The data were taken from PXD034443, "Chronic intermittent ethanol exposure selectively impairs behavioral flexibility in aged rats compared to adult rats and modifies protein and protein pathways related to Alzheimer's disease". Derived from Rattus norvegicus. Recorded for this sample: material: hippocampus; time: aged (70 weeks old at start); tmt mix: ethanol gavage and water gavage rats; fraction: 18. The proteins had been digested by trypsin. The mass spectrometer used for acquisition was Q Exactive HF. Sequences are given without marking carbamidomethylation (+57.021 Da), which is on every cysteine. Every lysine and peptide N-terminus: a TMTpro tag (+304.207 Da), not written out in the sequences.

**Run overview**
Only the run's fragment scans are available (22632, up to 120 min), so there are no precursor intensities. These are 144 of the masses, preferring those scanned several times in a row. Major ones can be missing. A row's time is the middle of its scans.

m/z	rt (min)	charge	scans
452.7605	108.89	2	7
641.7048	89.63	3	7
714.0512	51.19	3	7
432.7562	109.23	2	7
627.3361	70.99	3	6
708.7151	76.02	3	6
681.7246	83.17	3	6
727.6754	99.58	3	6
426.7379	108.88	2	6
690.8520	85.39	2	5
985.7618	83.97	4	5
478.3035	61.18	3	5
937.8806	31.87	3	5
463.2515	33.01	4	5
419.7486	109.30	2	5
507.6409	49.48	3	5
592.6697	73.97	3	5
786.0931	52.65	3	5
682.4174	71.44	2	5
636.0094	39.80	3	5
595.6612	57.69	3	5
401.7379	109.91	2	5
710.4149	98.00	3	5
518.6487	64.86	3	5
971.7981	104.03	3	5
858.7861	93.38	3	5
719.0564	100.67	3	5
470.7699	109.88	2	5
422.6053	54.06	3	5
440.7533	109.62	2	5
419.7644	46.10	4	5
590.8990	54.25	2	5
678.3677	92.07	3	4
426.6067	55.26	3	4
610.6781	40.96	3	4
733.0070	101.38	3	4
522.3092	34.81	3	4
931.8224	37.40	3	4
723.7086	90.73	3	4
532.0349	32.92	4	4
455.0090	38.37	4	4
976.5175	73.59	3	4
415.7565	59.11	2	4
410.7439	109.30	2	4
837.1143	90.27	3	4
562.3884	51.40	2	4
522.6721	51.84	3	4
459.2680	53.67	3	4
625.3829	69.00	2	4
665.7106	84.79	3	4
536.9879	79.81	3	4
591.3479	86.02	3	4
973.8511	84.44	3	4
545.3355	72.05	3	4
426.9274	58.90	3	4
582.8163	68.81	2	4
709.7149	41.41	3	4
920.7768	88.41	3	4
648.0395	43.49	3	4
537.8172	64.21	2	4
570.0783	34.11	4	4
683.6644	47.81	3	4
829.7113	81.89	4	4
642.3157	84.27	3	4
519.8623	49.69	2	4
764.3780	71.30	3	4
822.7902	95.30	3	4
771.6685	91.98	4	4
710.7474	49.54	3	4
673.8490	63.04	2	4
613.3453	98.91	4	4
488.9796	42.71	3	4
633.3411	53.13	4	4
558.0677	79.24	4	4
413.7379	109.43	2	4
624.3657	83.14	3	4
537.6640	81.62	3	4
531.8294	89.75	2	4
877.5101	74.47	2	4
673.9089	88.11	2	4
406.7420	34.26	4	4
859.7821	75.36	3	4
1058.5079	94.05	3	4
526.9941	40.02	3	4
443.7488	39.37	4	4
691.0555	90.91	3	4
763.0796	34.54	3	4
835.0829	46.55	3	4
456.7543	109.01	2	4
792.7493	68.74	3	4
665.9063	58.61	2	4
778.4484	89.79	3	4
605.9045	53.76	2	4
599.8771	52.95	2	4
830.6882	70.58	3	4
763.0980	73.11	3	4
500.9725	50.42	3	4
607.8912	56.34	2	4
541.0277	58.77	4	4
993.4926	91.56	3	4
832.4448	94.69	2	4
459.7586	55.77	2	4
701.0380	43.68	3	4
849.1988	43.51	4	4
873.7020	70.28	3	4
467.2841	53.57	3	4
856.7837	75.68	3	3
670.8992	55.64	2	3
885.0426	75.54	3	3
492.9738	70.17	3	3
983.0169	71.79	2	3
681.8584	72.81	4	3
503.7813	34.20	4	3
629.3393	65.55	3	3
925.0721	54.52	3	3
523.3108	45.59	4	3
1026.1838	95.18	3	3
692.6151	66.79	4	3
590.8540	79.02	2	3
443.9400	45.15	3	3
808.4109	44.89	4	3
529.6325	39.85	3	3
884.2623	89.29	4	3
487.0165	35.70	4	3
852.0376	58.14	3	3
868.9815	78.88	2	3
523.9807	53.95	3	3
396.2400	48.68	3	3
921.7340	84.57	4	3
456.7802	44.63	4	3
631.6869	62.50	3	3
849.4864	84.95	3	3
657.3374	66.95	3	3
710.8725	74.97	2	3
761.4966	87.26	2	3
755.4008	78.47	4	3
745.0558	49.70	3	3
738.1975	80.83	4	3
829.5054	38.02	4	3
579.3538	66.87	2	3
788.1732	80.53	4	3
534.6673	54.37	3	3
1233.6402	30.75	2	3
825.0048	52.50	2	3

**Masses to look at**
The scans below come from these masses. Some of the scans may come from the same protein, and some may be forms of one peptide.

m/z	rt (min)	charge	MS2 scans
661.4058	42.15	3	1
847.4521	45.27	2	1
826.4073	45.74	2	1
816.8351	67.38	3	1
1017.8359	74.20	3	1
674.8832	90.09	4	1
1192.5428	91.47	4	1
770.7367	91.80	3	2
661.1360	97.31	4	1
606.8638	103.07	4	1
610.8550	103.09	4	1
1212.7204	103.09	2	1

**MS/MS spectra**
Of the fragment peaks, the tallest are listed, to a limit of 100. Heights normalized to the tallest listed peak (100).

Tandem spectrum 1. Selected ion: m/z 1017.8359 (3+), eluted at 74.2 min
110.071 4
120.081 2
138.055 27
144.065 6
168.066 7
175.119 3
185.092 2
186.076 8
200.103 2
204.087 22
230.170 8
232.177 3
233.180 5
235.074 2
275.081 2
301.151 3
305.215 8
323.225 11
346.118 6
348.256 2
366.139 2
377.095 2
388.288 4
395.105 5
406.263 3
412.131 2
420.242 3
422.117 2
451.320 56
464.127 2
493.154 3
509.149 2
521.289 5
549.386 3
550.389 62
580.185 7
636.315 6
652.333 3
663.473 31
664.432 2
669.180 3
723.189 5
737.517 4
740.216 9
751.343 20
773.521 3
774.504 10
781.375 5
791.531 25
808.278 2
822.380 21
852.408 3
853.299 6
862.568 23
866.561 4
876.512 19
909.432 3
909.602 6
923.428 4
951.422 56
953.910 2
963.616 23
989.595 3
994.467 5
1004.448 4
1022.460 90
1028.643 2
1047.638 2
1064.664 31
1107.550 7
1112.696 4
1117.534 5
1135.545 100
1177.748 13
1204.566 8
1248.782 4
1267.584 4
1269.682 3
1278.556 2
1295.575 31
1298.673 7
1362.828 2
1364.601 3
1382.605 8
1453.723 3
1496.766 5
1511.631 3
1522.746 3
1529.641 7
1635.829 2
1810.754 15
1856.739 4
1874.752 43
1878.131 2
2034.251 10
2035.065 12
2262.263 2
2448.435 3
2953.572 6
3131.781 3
Call: TDDDAEAICSM(ox)CNALTTAQIVK - 0.99
Peaks accounted for:
- 451.32: y1
- 550.39: y2
- 663.47: y3
- 791.53: y4
- 862.57: y5
- 963.62: y6
- 1064.66: y7
- 1177.75: y8
- 1248.78: y9
- 1362.83: y10
- 406.26: b1
- 521.29: b2
- 636.32: b3
- 751.34: b4
- 822.38: b5
- 951.42: b6
- 1022.46: b7
- 1135.55: b8
- 1295.58: b9
- 1382.61: b10
- 1529.64: b11
- 1874.75: b14
- 773.52: y4-H2O
- 774.50: y4-NH3
- 1047.64: y7-NH3
- 1004.45: b7-H2O
- 1117.53: b8-H2O
- 1364.60: b10-H2O
- 1511.63: b11-H2O
- 1810.75: b14-CH4SO
- 1856.74: b14-H2O
- 923.43: a6
- 994.47: a7
- 1107.55: a8
- 1267.58: a9
- 200.10: int. AQ
- 235.07: int. SM(ox)
- 275.08: int. CN
- 301.15: int. TAQ
- 346.12: int. CNA
- 377.10: int. CSM(ox)-H2O
- 395.11: int. CSM(ox)
- 422.12: int. M(ox)CN
- 493.15: int. M(ox)CNA
- 509.15: int. SM(ox)CN
- 305.22: intact tag

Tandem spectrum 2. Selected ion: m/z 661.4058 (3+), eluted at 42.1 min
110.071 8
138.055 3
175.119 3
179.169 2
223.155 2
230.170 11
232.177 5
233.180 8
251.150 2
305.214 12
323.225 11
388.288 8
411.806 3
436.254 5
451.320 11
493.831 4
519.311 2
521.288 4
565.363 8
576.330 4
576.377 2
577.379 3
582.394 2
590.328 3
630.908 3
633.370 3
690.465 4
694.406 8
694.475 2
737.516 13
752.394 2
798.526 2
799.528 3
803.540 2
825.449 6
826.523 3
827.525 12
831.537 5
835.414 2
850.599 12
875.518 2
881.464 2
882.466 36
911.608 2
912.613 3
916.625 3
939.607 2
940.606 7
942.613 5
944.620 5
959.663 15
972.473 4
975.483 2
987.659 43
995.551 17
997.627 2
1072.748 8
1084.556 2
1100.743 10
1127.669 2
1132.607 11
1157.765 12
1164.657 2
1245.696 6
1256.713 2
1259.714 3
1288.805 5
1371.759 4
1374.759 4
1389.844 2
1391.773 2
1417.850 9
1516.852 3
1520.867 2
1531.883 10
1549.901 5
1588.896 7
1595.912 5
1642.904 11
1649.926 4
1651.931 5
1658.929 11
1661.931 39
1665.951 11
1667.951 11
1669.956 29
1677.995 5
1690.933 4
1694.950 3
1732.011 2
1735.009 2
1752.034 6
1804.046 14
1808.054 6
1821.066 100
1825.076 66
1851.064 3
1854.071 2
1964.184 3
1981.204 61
Call: KLHIGMENK - 0.99
Peaks accounted for:
- 451.32: y1
- 565.36: y2
- 694.41: y3
- 825.45: y4
- 882.47: y5
- 995.55: y6
- 1132.61: y7
- 1245.70: y8
- 737.52: b1
- 850.60: b2
- 987.66: b3
- 1100.74: b4
- 1157.77: b5
- 1288.81: b6
- 1417.85: b7
- 1531.88: b8
- 959.66: a3
- 1072.75: a4
- 1389.84: a7
- 110.07: immonium H
- 305.21: intact tag

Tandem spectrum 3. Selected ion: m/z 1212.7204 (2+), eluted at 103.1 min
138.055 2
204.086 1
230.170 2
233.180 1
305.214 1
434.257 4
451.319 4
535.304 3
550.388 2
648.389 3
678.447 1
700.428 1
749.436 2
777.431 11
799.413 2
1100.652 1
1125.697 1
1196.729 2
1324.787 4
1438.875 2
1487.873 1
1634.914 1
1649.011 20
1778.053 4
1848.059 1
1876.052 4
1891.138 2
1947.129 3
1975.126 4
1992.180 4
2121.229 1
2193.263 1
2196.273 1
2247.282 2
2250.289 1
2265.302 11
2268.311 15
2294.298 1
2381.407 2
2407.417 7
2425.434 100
Call: no reliable match

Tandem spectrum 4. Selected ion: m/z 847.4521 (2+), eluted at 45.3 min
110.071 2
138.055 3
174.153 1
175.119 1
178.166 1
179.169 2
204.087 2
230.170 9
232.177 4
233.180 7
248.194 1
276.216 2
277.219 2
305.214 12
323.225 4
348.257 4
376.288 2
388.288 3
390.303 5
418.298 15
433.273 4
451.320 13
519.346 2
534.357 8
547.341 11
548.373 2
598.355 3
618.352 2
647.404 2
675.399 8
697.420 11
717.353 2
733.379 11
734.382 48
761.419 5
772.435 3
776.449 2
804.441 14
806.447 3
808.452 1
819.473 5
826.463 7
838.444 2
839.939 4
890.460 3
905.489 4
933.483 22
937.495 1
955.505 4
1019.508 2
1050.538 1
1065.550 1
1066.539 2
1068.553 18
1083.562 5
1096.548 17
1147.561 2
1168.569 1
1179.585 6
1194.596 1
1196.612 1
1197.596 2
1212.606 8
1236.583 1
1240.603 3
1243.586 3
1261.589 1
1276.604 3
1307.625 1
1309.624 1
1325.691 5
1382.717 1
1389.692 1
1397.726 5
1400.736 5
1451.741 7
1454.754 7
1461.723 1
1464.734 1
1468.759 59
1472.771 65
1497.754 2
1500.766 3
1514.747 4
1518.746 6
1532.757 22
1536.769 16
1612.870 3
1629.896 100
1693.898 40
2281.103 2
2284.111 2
Call: LEQEEYM(ox)K - 0.99
Peaks accounted for:
- 451.32: y1
- 598.36: y2
- 761.42: y3
- 890.46: y4
- 1019.51: y5
- 1147.56: y6
- 1276.60: y7
- 418.30: b1
- 547.34: b2
- 675.40: b3
- 804.44: b4
- 933.48: b5
- 1096.55: b6
- 1243.59: b7
- 534.36: y2-CH4SO
- 697.42: y3-CH4SO
- 826.46: y4-CH4SO
- 955.51: y5-CH4SO
- 1083.56: y6-CH4SO
- 1212.61: y7-CH4SO
- 1179.59: b7-CH4SO
- 390.30: a1
- 519.35: a2
- 647.40: a3
- 776.45: a4
- 905.49: a5
- 1068.55: a6
- 838.44: precursor-H2O²⁺
- 1693.90: precursor
- 305.21: intact tag

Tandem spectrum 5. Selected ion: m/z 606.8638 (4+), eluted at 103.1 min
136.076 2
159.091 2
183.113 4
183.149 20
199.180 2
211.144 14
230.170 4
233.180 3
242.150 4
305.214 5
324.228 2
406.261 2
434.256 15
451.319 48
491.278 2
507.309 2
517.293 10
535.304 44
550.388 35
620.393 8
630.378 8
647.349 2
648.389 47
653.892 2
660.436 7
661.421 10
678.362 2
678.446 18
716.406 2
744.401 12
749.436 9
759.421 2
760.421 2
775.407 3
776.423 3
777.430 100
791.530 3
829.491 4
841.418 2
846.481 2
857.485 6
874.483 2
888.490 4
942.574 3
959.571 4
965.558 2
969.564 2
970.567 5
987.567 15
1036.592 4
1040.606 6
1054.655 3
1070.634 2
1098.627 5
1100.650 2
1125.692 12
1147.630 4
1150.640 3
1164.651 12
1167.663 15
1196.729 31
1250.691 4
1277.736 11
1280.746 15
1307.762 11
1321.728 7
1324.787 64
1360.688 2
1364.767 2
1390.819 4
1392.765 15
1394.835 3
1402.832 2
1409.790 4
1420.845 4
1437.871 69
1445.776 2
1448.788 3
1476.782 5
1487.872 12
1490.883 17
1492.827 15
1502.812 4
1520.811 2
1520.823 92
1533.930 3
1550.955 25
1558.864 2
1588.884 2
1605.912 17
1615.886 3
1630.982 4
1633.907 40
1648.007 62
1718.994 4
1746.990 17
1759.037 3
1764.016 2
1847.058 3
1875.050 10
Call: no confident match

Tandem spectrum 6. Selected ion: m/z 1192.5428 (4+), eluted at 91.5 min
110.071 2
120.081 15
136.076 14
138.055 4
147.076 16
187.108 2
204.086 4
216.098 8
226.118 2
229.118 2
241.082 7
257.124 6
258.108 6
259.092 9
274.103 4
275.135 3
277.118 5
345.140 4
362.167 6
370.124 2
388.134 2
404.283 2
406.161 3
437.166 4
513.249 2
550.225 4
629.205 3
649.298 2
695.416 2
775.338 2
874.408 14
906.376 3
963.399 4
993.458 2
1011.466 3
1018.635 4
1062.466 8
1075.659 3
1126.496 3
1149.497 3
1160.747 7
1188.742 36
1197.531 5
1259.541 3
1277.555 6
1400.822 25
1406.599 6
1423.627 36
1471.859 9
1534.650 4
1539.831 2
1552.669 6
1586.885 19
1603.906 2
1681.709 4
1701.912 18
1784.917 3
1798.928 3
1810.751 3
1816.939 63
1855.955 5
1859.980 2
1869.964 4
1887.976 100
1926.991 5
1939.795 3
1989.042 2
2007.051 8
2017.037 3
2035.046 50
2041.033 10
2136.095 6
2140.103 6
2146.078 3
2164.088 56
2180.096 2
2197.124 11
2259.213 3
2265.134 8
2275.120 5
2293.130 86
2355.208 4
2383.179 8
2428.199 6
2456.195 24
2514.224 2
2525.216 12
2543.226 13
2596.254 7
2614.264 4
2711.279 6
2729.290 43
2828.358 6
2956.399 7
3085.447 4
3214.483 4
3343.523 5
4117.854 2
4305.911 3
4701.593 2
Call: SFRPLLGLPDADDDAFEEYSADVEEEEPEADHPQMGVSQQ - 0.99
Peaks accounted for:
- 147.08: y1
- 275.14: y2
- 362.17: y3
- 649.30: y6
- 874.41: y8
- 1011.47: y9
- 1126.50: y10
- 1197.53: y11
- 1423.63: y13
- 1552.67: y14
- 1681.71: y15
- 1810.75: y16
- 1939.80: y17
- 695.42: b3
- 1018.64: b6
- 1075.66: b7
- 1188.74: b8
- 1400.82: b10
- 1471.86: b11
- 1586.89: b12
- 1701.91: b13
- 1816.94: b14
- 1887.98: b15
- 2035.05: b16
- 2164.09: b17
- 2293.13: b18
- 2456.20: b19
- 2543.23: b20
- 2614.26: b21
- 2729.29: b22
- 2828.36: b23
- 257.12: y2-H2O
- 258.11: y2-NH3
- 345.14: y3-NH3
- 993.46: y9-H2O
- 1406.60: y13-NH3
- 1534.65: y14-H2O
- 1798.93: b14-H2O
- 1869.96: b15-H2O
- 2017.04: b16-H2O
- 2146.08: b17-H2O
- 2275.12: b18-H2O
- 2525.22: b20-H2O
- 2596.25: b21-H2O
- 2711.28: b22-H2O
- 1160.75: a8
- 1859.98: a15
- 2007.05: a16
- 2136.10: a17
- 2265.13: a18
- 2428.20: a19
- 187.11: int. VS
- 216.10: int. SQ
- 226.12: int. PQ
- 229.12: int. VE
- 241.08: int. EE-H2O
- 259.09: int. EE
- 274.10: int. SAD
- 277.12: int. FE
- 370.12: int. EEE-H2O
- 388.13: int. EEE
- 406.16: int. FEE
- 437.17: int. YSAD
- 513.25: int. PQMGV
- 550.23: int. PEADH
- 629.21: int. PDADDD
- 110.07: immonium H
- 120.08: immonium F
- 136.08: immonium Y

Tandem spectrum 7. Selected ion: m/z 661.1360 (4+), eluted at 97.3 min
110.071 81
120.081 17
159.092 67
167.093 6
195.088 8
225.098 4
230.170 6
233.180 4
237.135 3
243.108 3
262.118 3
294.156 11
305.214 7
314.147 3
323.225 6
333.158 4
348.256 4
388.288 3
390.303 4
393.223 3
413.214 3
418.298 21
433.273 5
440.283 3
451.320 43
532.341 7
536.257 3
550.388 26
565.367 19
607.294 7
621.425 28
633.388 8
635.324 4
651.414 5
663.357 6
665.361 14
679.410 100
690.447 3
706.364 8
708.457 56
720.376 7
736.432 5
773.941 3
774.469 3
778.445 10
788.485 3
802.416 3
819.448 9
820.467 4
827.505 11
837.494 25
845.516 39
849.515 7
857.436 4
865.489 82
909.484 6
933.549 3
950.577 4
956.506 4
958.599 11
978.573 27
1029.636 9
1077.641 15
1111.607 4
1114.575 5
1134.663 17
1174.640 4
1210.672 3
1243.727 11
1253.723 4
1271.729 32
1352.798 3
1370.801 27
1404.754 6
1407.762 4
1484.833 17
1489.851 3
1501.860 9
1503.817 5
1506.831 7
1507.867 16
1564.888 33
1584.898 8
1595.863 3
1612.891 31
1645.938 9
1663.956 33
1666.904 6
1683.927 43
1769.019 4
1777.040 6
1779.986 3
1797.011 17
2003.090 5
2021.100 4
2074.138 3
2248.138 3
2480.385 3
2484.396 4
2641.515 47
Call: LFNWIVGHVNQALHSAVK - 0.99
Peaks accounted for:
- 451.32: y1
- 550.39: y2
- 621.43: y3
- 708.46: y4
- 845.52: y5
- 958.60: y6
- 1029.64: y7
- 1507.87: y11
- 1564.89: y12
- 1663.96: y13
- 1777.04: y14
- 418.30: b1
- 565.37: b2
- 679.41: b3
- 865.49: b4
- 978.57: b5
- 1077.64: b6
- 1134.66: b7
- 1271.73: b8
- 1370.80: b9
- 1484.83: b10
- 1612.89: b11
- 1683.93: b12
- 1797.01: b13
- 2021.10: b15
- 690.45: y4-H2O
- 827.51: y5-H2O
- 1489.85: y11-H2O
- 773.94: y12-H2O²⁺
- 1645.94: y13-H2O
- 1595.86: b11-NH3
- 1666.90: b12-NH3
- 1779.99: b13-NH3
- 2003.09: b15-H2O
- 2074.14: b16-H2O
- 390.30: a1
- 651.41: a3
- 837.49: a4
- 950.58: a5
- 1243.73: a8
- 1584.90: a11
- 1769.02: a13
- 2641.52: precursor
- 167.09: int. GH-CO
- 195.09: int. GH
- 225.10: int. HS
- 237.14: int. HV
- 243.11: int. NQ
- 262.12: int. FN
- 294.16: int. VGH
- 314.15: int. NQA
- 393.22: int. VGHV
- 413.21: int. VNQA
- 110.07: immonium H
- 120.08: immonium F
- 159.09: immonium W
- 305.21: intact tag

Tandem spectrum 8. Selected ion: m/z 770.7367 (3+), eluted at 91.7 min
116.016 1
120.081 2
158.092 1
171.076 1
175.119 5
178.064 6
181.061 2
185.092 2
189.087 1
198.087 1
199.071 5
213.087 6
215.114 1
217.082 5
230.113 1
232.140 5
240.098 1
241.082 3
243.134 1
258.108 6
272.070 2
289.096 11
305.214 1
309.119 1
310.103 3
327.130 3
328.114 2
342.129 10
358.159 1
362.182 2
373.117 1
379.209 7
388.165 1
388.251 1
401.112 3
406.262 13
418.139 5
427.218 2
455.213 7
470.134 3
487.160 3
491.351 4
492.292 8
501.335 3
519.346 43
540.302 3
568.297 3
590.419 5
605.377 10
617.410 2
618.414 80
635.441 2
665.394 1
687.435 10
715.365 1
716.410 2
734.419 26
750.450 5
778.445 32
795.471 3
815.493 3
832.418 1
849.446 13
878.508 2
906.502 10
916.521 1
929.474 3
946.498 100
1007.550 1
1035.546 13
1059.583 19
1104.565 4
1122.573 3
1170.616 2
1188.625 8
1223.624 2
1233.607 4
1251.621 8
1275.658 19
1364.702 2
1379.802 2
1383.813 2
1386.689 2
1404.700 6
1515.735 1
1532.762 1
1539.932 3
Call: TIVCQESELPDELLFGR - 0.99
Peaks accounted for:
- 175.12: y1
- 232.14: y2
- 379.21: y3
- 492.29: y4
- 605.38: y5
- 734.42: y6
- 849.45: y7
- 946.50: y8
- 1059.58: y9
- 1188.63: y10
- 1275.66: y11
- 1404.70: y12
- 1532.76: y13
- 406.26: b1
- 519.35: b2
- 618.41: b3
- 778.45: b4
- 906.50: b5
- 1035.55: b6
- 1122.57: b7
- 1251.62: b8
- 1364.70: b9
- 158.09: y1-NH3
- 215.11: y2-NH3
- 362.18: y3-NH3
- 716.41: y6-H2O
- 832.42: y7-NH3
- 929.47: y8-NH3
- 1170.62: y10-H2O
- 1386.69: y12-H2O
- 1515.74: y13-NH3
- 501.34: b2-H2O
- 1104.57: b7-H2O
- 1233.61: b8-H2O
- 491.35: a2
- 590.42: a3
- 750.45: a4
- 878.51: a5
- 1007.55: a6
- 1223.62: a8
- 185.09: int. PD-CO
- 189.09: int. ES-CO
- 199.07: int. ES-H2O
- 213.09: int. PD
- 217.08: int. ES
- 230.11: int. QE-CO
- 240.10: int. QE-H2O
- 243.13: int. EL
- 258.11: int. QE
- 289.10: int. CQ
- 342.13: int. PDE
- 358.16: int. DEL
- 388.17: int. VCQ
- 418.14: int. CQE
- 427.22: int. SELP
- 455.21: int. ELPD
- 568.30: int. PDELL
- 715.37: int. PDELLF
- 120.08: immonium F
- 305.21: intact tag

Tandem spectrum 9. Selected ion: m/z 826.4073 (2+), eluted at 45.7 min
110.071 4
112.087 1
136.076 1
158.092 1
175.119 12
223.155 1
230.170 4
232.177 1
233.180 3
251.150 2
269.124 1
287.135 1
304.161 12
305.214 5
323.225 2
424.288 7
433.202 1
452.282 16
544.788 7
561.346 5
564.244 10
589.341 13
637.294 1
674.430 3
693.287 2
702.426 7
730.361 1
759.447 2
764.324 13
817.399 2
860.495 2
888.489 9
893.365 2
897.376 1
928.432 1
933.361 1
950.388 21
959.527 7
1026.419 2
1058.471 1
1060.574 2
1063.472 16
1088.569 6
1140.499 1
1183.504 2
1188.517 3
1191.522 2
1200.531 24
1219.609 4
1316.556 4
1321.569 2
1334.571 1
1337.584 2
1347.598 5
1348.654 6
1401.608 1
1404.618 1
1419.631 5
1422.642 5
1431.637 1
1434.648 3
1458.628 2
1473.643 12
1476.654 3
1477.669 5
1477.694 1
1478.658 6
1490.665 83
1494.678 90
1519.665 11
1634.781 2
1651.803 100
Call: FHLGEAEMEER - 0.99
Peaks accounted for:
- 175.12: y1
- 304.16: y2
- 433.20: y3
- 564.24: y4
- 693.29: y5
- 764.32: y6
- 893.37: y7
- 950.39: y8
- 1063.47: y9
- 1200.53: y10
- 452.28: b1
- 589.34: b2
- 702.43: b3
- 759.45: b4
- 888.49: b5
- 959.53: b6
- 1088.57: b7
- 544.79: b7²⁺
- 1219.61: b8
- 1348.65: b9
- 1477.69: b10
- 158.09: y1-NH3
- 287.14: y2-NH3
- 933.36: y8-NH3
- 1183.50: y10-NH3
- 424.29: a1
- 561.35: a2
- 674.43: a3
- 860.50: a5
- 1060.57: a7
- 817.40: precursor-H2O²⁺
- 1651.80: precursor
- 110.07: immonium H
- 112.09: immonium R-NH3
- 305.21: intact tag

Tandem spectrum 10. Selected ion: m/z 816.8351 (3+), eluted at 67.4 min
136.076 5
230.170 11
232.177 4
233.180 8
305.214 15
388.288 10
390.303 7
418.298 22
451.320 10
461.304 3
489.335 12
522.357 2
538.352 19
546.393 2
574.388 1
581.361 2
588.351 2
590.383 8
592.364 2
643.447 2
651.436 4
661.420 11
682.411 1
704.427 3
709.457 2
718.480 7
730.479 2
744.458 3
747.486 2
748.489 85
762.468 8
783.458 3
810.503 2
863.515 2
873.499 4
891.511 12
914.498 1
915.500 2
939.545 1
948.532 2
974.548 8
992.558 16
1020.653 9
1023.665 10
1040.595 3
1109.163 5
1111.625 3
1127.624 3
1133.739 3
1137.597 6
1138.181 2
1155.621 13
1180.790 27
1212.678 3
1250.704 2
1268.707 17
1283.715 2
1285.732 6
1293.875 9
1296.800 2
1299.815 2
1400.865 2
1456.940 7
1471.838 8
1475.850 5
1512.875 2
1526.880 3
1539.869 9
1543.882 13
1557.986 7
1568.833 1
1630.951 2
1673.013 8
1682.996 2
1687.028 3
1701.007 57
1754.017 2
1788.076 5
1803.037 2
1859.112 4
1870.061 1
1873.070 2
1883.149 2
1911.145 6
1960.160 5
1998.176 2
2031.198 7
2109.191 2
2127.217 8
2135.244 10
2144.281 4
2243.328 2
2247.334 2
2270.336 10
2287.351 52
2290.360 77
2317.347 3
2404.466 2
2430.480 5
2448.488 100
Call: LATATETYIKPISK - 0.99
Peaks accounted for:
- 451.32: y1
- 538.35: y2
- 651.44: y3
- 748.49: y4
- 1180.79: y5
- 1293.88: y6
- 1456.94: y7
- 1557.99: y8
- 1687.03: y9
- 1788.08: y10
- 1859.11: y11
- 1960.16: y12
- 2031.20: y13
- 418.30: b1
- 489.34: b2
- 590.38: b3
- 661.42: b4
- 762.47: b5
- 891.51: b6
- 992.56: b7
- 1155.62: b8
- 1268.71: b9
- 1701.01: b10
- 1911.15: b12
- 1998.18: b13
- 730.48: y4-H2O
- 744.46: b5-H2O
- 873.50: b6-H2O
- 974.55: b7-H2O
- 1250.70: b9-H2O
- 1683.00: b10-H2O
- 390.30: a1
- 863.52: a6
- 1127.62: a8
- 1673.01: a10
- 1883.15: a12
- 2448.49: precursor
- 546.39: int. IK
- 643.45: int. IKP
- 709.46: int. YIK
- 810.50: int. TYIK
- 136.08: immonium Y
- 305.21: intact tag
Another precursor seems to contribute: LYTTMPVAK, 2+, precursor 816.49. Ions: y2 522.36, b2 581.36, b3 682.41, y4 718.48, b4 783.46, b5 914.50

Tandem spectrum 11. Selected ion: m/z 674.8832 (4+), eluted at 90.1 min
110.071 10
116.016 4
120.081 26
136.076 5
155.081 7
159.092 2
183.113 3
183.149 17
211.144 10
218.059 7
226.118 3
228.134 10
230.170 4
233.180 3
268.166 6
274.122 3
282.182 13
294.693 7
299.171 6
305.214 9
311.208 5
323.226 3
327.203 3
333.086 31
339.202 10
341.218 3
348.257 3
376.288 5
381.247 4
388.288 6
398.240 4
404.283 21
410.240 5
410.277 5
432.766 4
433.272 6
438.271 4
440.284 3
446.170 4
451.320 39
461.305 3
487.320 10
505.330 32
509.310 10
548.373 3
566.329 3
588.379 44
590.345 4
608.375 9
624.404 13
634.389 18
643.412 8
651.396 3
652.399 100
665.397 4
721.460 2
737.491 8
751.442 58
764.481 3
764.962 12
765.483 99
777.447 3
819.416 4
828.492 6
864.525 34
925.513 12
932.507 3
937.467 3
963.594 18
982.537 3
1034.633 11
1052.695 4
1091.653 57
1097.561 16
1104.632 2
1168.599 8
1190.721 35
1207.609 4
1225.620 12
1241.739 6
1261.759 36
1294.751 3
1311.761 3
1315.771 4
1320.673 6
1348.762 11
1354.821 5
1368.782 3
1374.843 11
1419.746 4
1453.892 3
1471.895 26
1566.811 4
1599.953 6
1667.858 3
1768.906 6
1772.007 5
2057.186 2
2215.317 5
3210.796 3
Call: VTFLCGDAGPLAVGAVIYHK - 0.99
Peaks accounted for:
- 451.32: y1
- 588.38: y2
- 294.69: y2²⁺
- 751.44: y3
- 864.53: y4
- 432.77: y4²⁺
- 963.59: y5
- 1034.63: y6
- 1091.65: y7
- 1190.72: y8
- 1261.76: y9
- 1374.84: y10
- 1471.90: y11
- 764.96: y12²⁺
- 1599.95: y13
- 1772.01: y15
- 404.28: b1
- 505.33: b2
- 652.40: b3
- 765.48: b4
- 925.51: b5
- 982.54: b6
- 1097.56: b7
- 1168.60: b8
- 1225.62: b9
- 509.31: y6-NH3²⁺
- 487.32: b2-H2O
- 634.39: b3-H2O
- 1207.61: b9-H2O
- 376.29: a1
- 624.40: a3
- 737.49: a4
- 1348.76: precursor²⁺
- 155.08: int. GP
- 183.15: int. PL-CO
- 211.14: int. PL
- 218.06: int. CG
- 226.12: int. AGP
- 228.13: int. AVG
- 268.17: int. GPL
- 274.12: int. LC
- 282.18: int. PLA
- 299.17: int. AVGA
- 327.20: int. VGAV
- 333.09: int. CGD
- 339.20: int. AGPL
- 341.22: int. LAVG
- 381.25: int. PLAV
- 438.27: int. PLAVG
- 446.17: int. LCGD
- 110.07: immonium H
- 120.08: immonium F
- 136.08: immonium Y
- 305.21: intact tag

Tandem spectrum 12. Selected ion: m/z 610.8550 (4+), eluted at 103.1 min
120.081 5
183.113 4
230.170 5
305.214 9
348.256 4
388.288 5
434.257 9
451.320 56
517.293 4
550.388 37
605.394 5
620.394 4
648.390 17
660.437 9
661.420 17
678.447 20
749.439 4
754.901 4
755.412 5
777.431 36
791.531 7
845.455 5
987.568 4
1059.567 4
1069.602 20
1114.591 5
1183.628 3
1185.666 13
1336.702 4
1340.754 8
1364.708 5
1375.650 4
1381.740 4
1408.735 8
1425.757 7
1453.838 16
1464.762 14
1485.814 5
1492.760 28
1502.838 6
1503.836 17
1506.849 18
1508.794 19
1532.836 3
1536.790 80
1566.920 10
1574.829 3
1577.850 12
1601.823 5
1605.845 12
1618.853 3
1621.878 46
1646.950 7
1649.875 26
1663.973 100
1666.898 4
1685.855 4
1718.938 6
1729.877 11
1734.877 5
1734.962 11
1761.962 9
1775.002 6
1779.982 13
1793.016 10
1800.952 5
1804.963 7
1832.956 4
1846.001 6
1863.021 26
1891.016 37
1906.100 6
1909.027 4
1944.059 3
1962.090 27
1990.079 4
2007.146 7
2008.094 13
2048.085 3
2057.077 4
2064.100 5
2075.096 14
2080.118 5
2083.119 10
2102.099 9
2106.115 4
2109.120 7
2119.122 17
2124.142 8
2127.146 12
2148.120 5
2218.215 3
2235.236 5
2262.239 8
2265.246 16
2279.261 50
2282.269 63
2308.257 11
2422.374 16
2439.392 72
Call: not identified

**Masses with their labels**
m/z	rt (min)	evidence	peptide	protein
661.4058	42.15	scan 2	KLHIGMENK	Myo5a
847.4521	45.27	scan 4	LEQEEYM(ox)K	Myo5a (or a close relative)
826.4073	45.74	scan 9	FHLGEAEMEER	Lancl2
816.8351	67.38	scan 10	LATATETYIKPISK	Myo5a
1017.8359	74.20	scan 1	TDDDAEAICSM(ox)CNALTTAQIVK	Myo5a
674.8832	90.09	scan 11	VTFLCGDAGPLAVGAVIYHK	Lancl2
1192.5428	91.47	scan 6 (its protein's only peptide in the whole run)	SFRPLLGLPDADDDAFEEYSADVEEEEPEADHPQMGVSQQ	Mturn (rests on one peptide)
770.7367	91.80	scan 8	TIVCQESELPDELLFGR	Lancl2
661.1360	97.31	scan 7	LFNWIVGHVNQALHSAVK	Myo5a
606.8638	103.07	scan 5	unassigned	-
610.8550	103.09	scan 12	unassigned	-
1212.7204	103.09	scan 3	unassigned	-

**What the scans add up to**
- Scans 1, 2, 4, 7 and 10: 5 peptides of Unconventional myosin-Va (Myo5a, Q9QYF3). These scans cover residues 380-393, 411-428, 472-479, 920-928 and 1733-1754 of its 1828 residues. 1 of the peptides could also come from a close relative.
- Scans 8, 9 and 11: 3 peptides of LanC-like protein 2 (Lancl2, F7EU69). These scans cover residues 11-21, 165-184 and 204-220 of its 470 residues.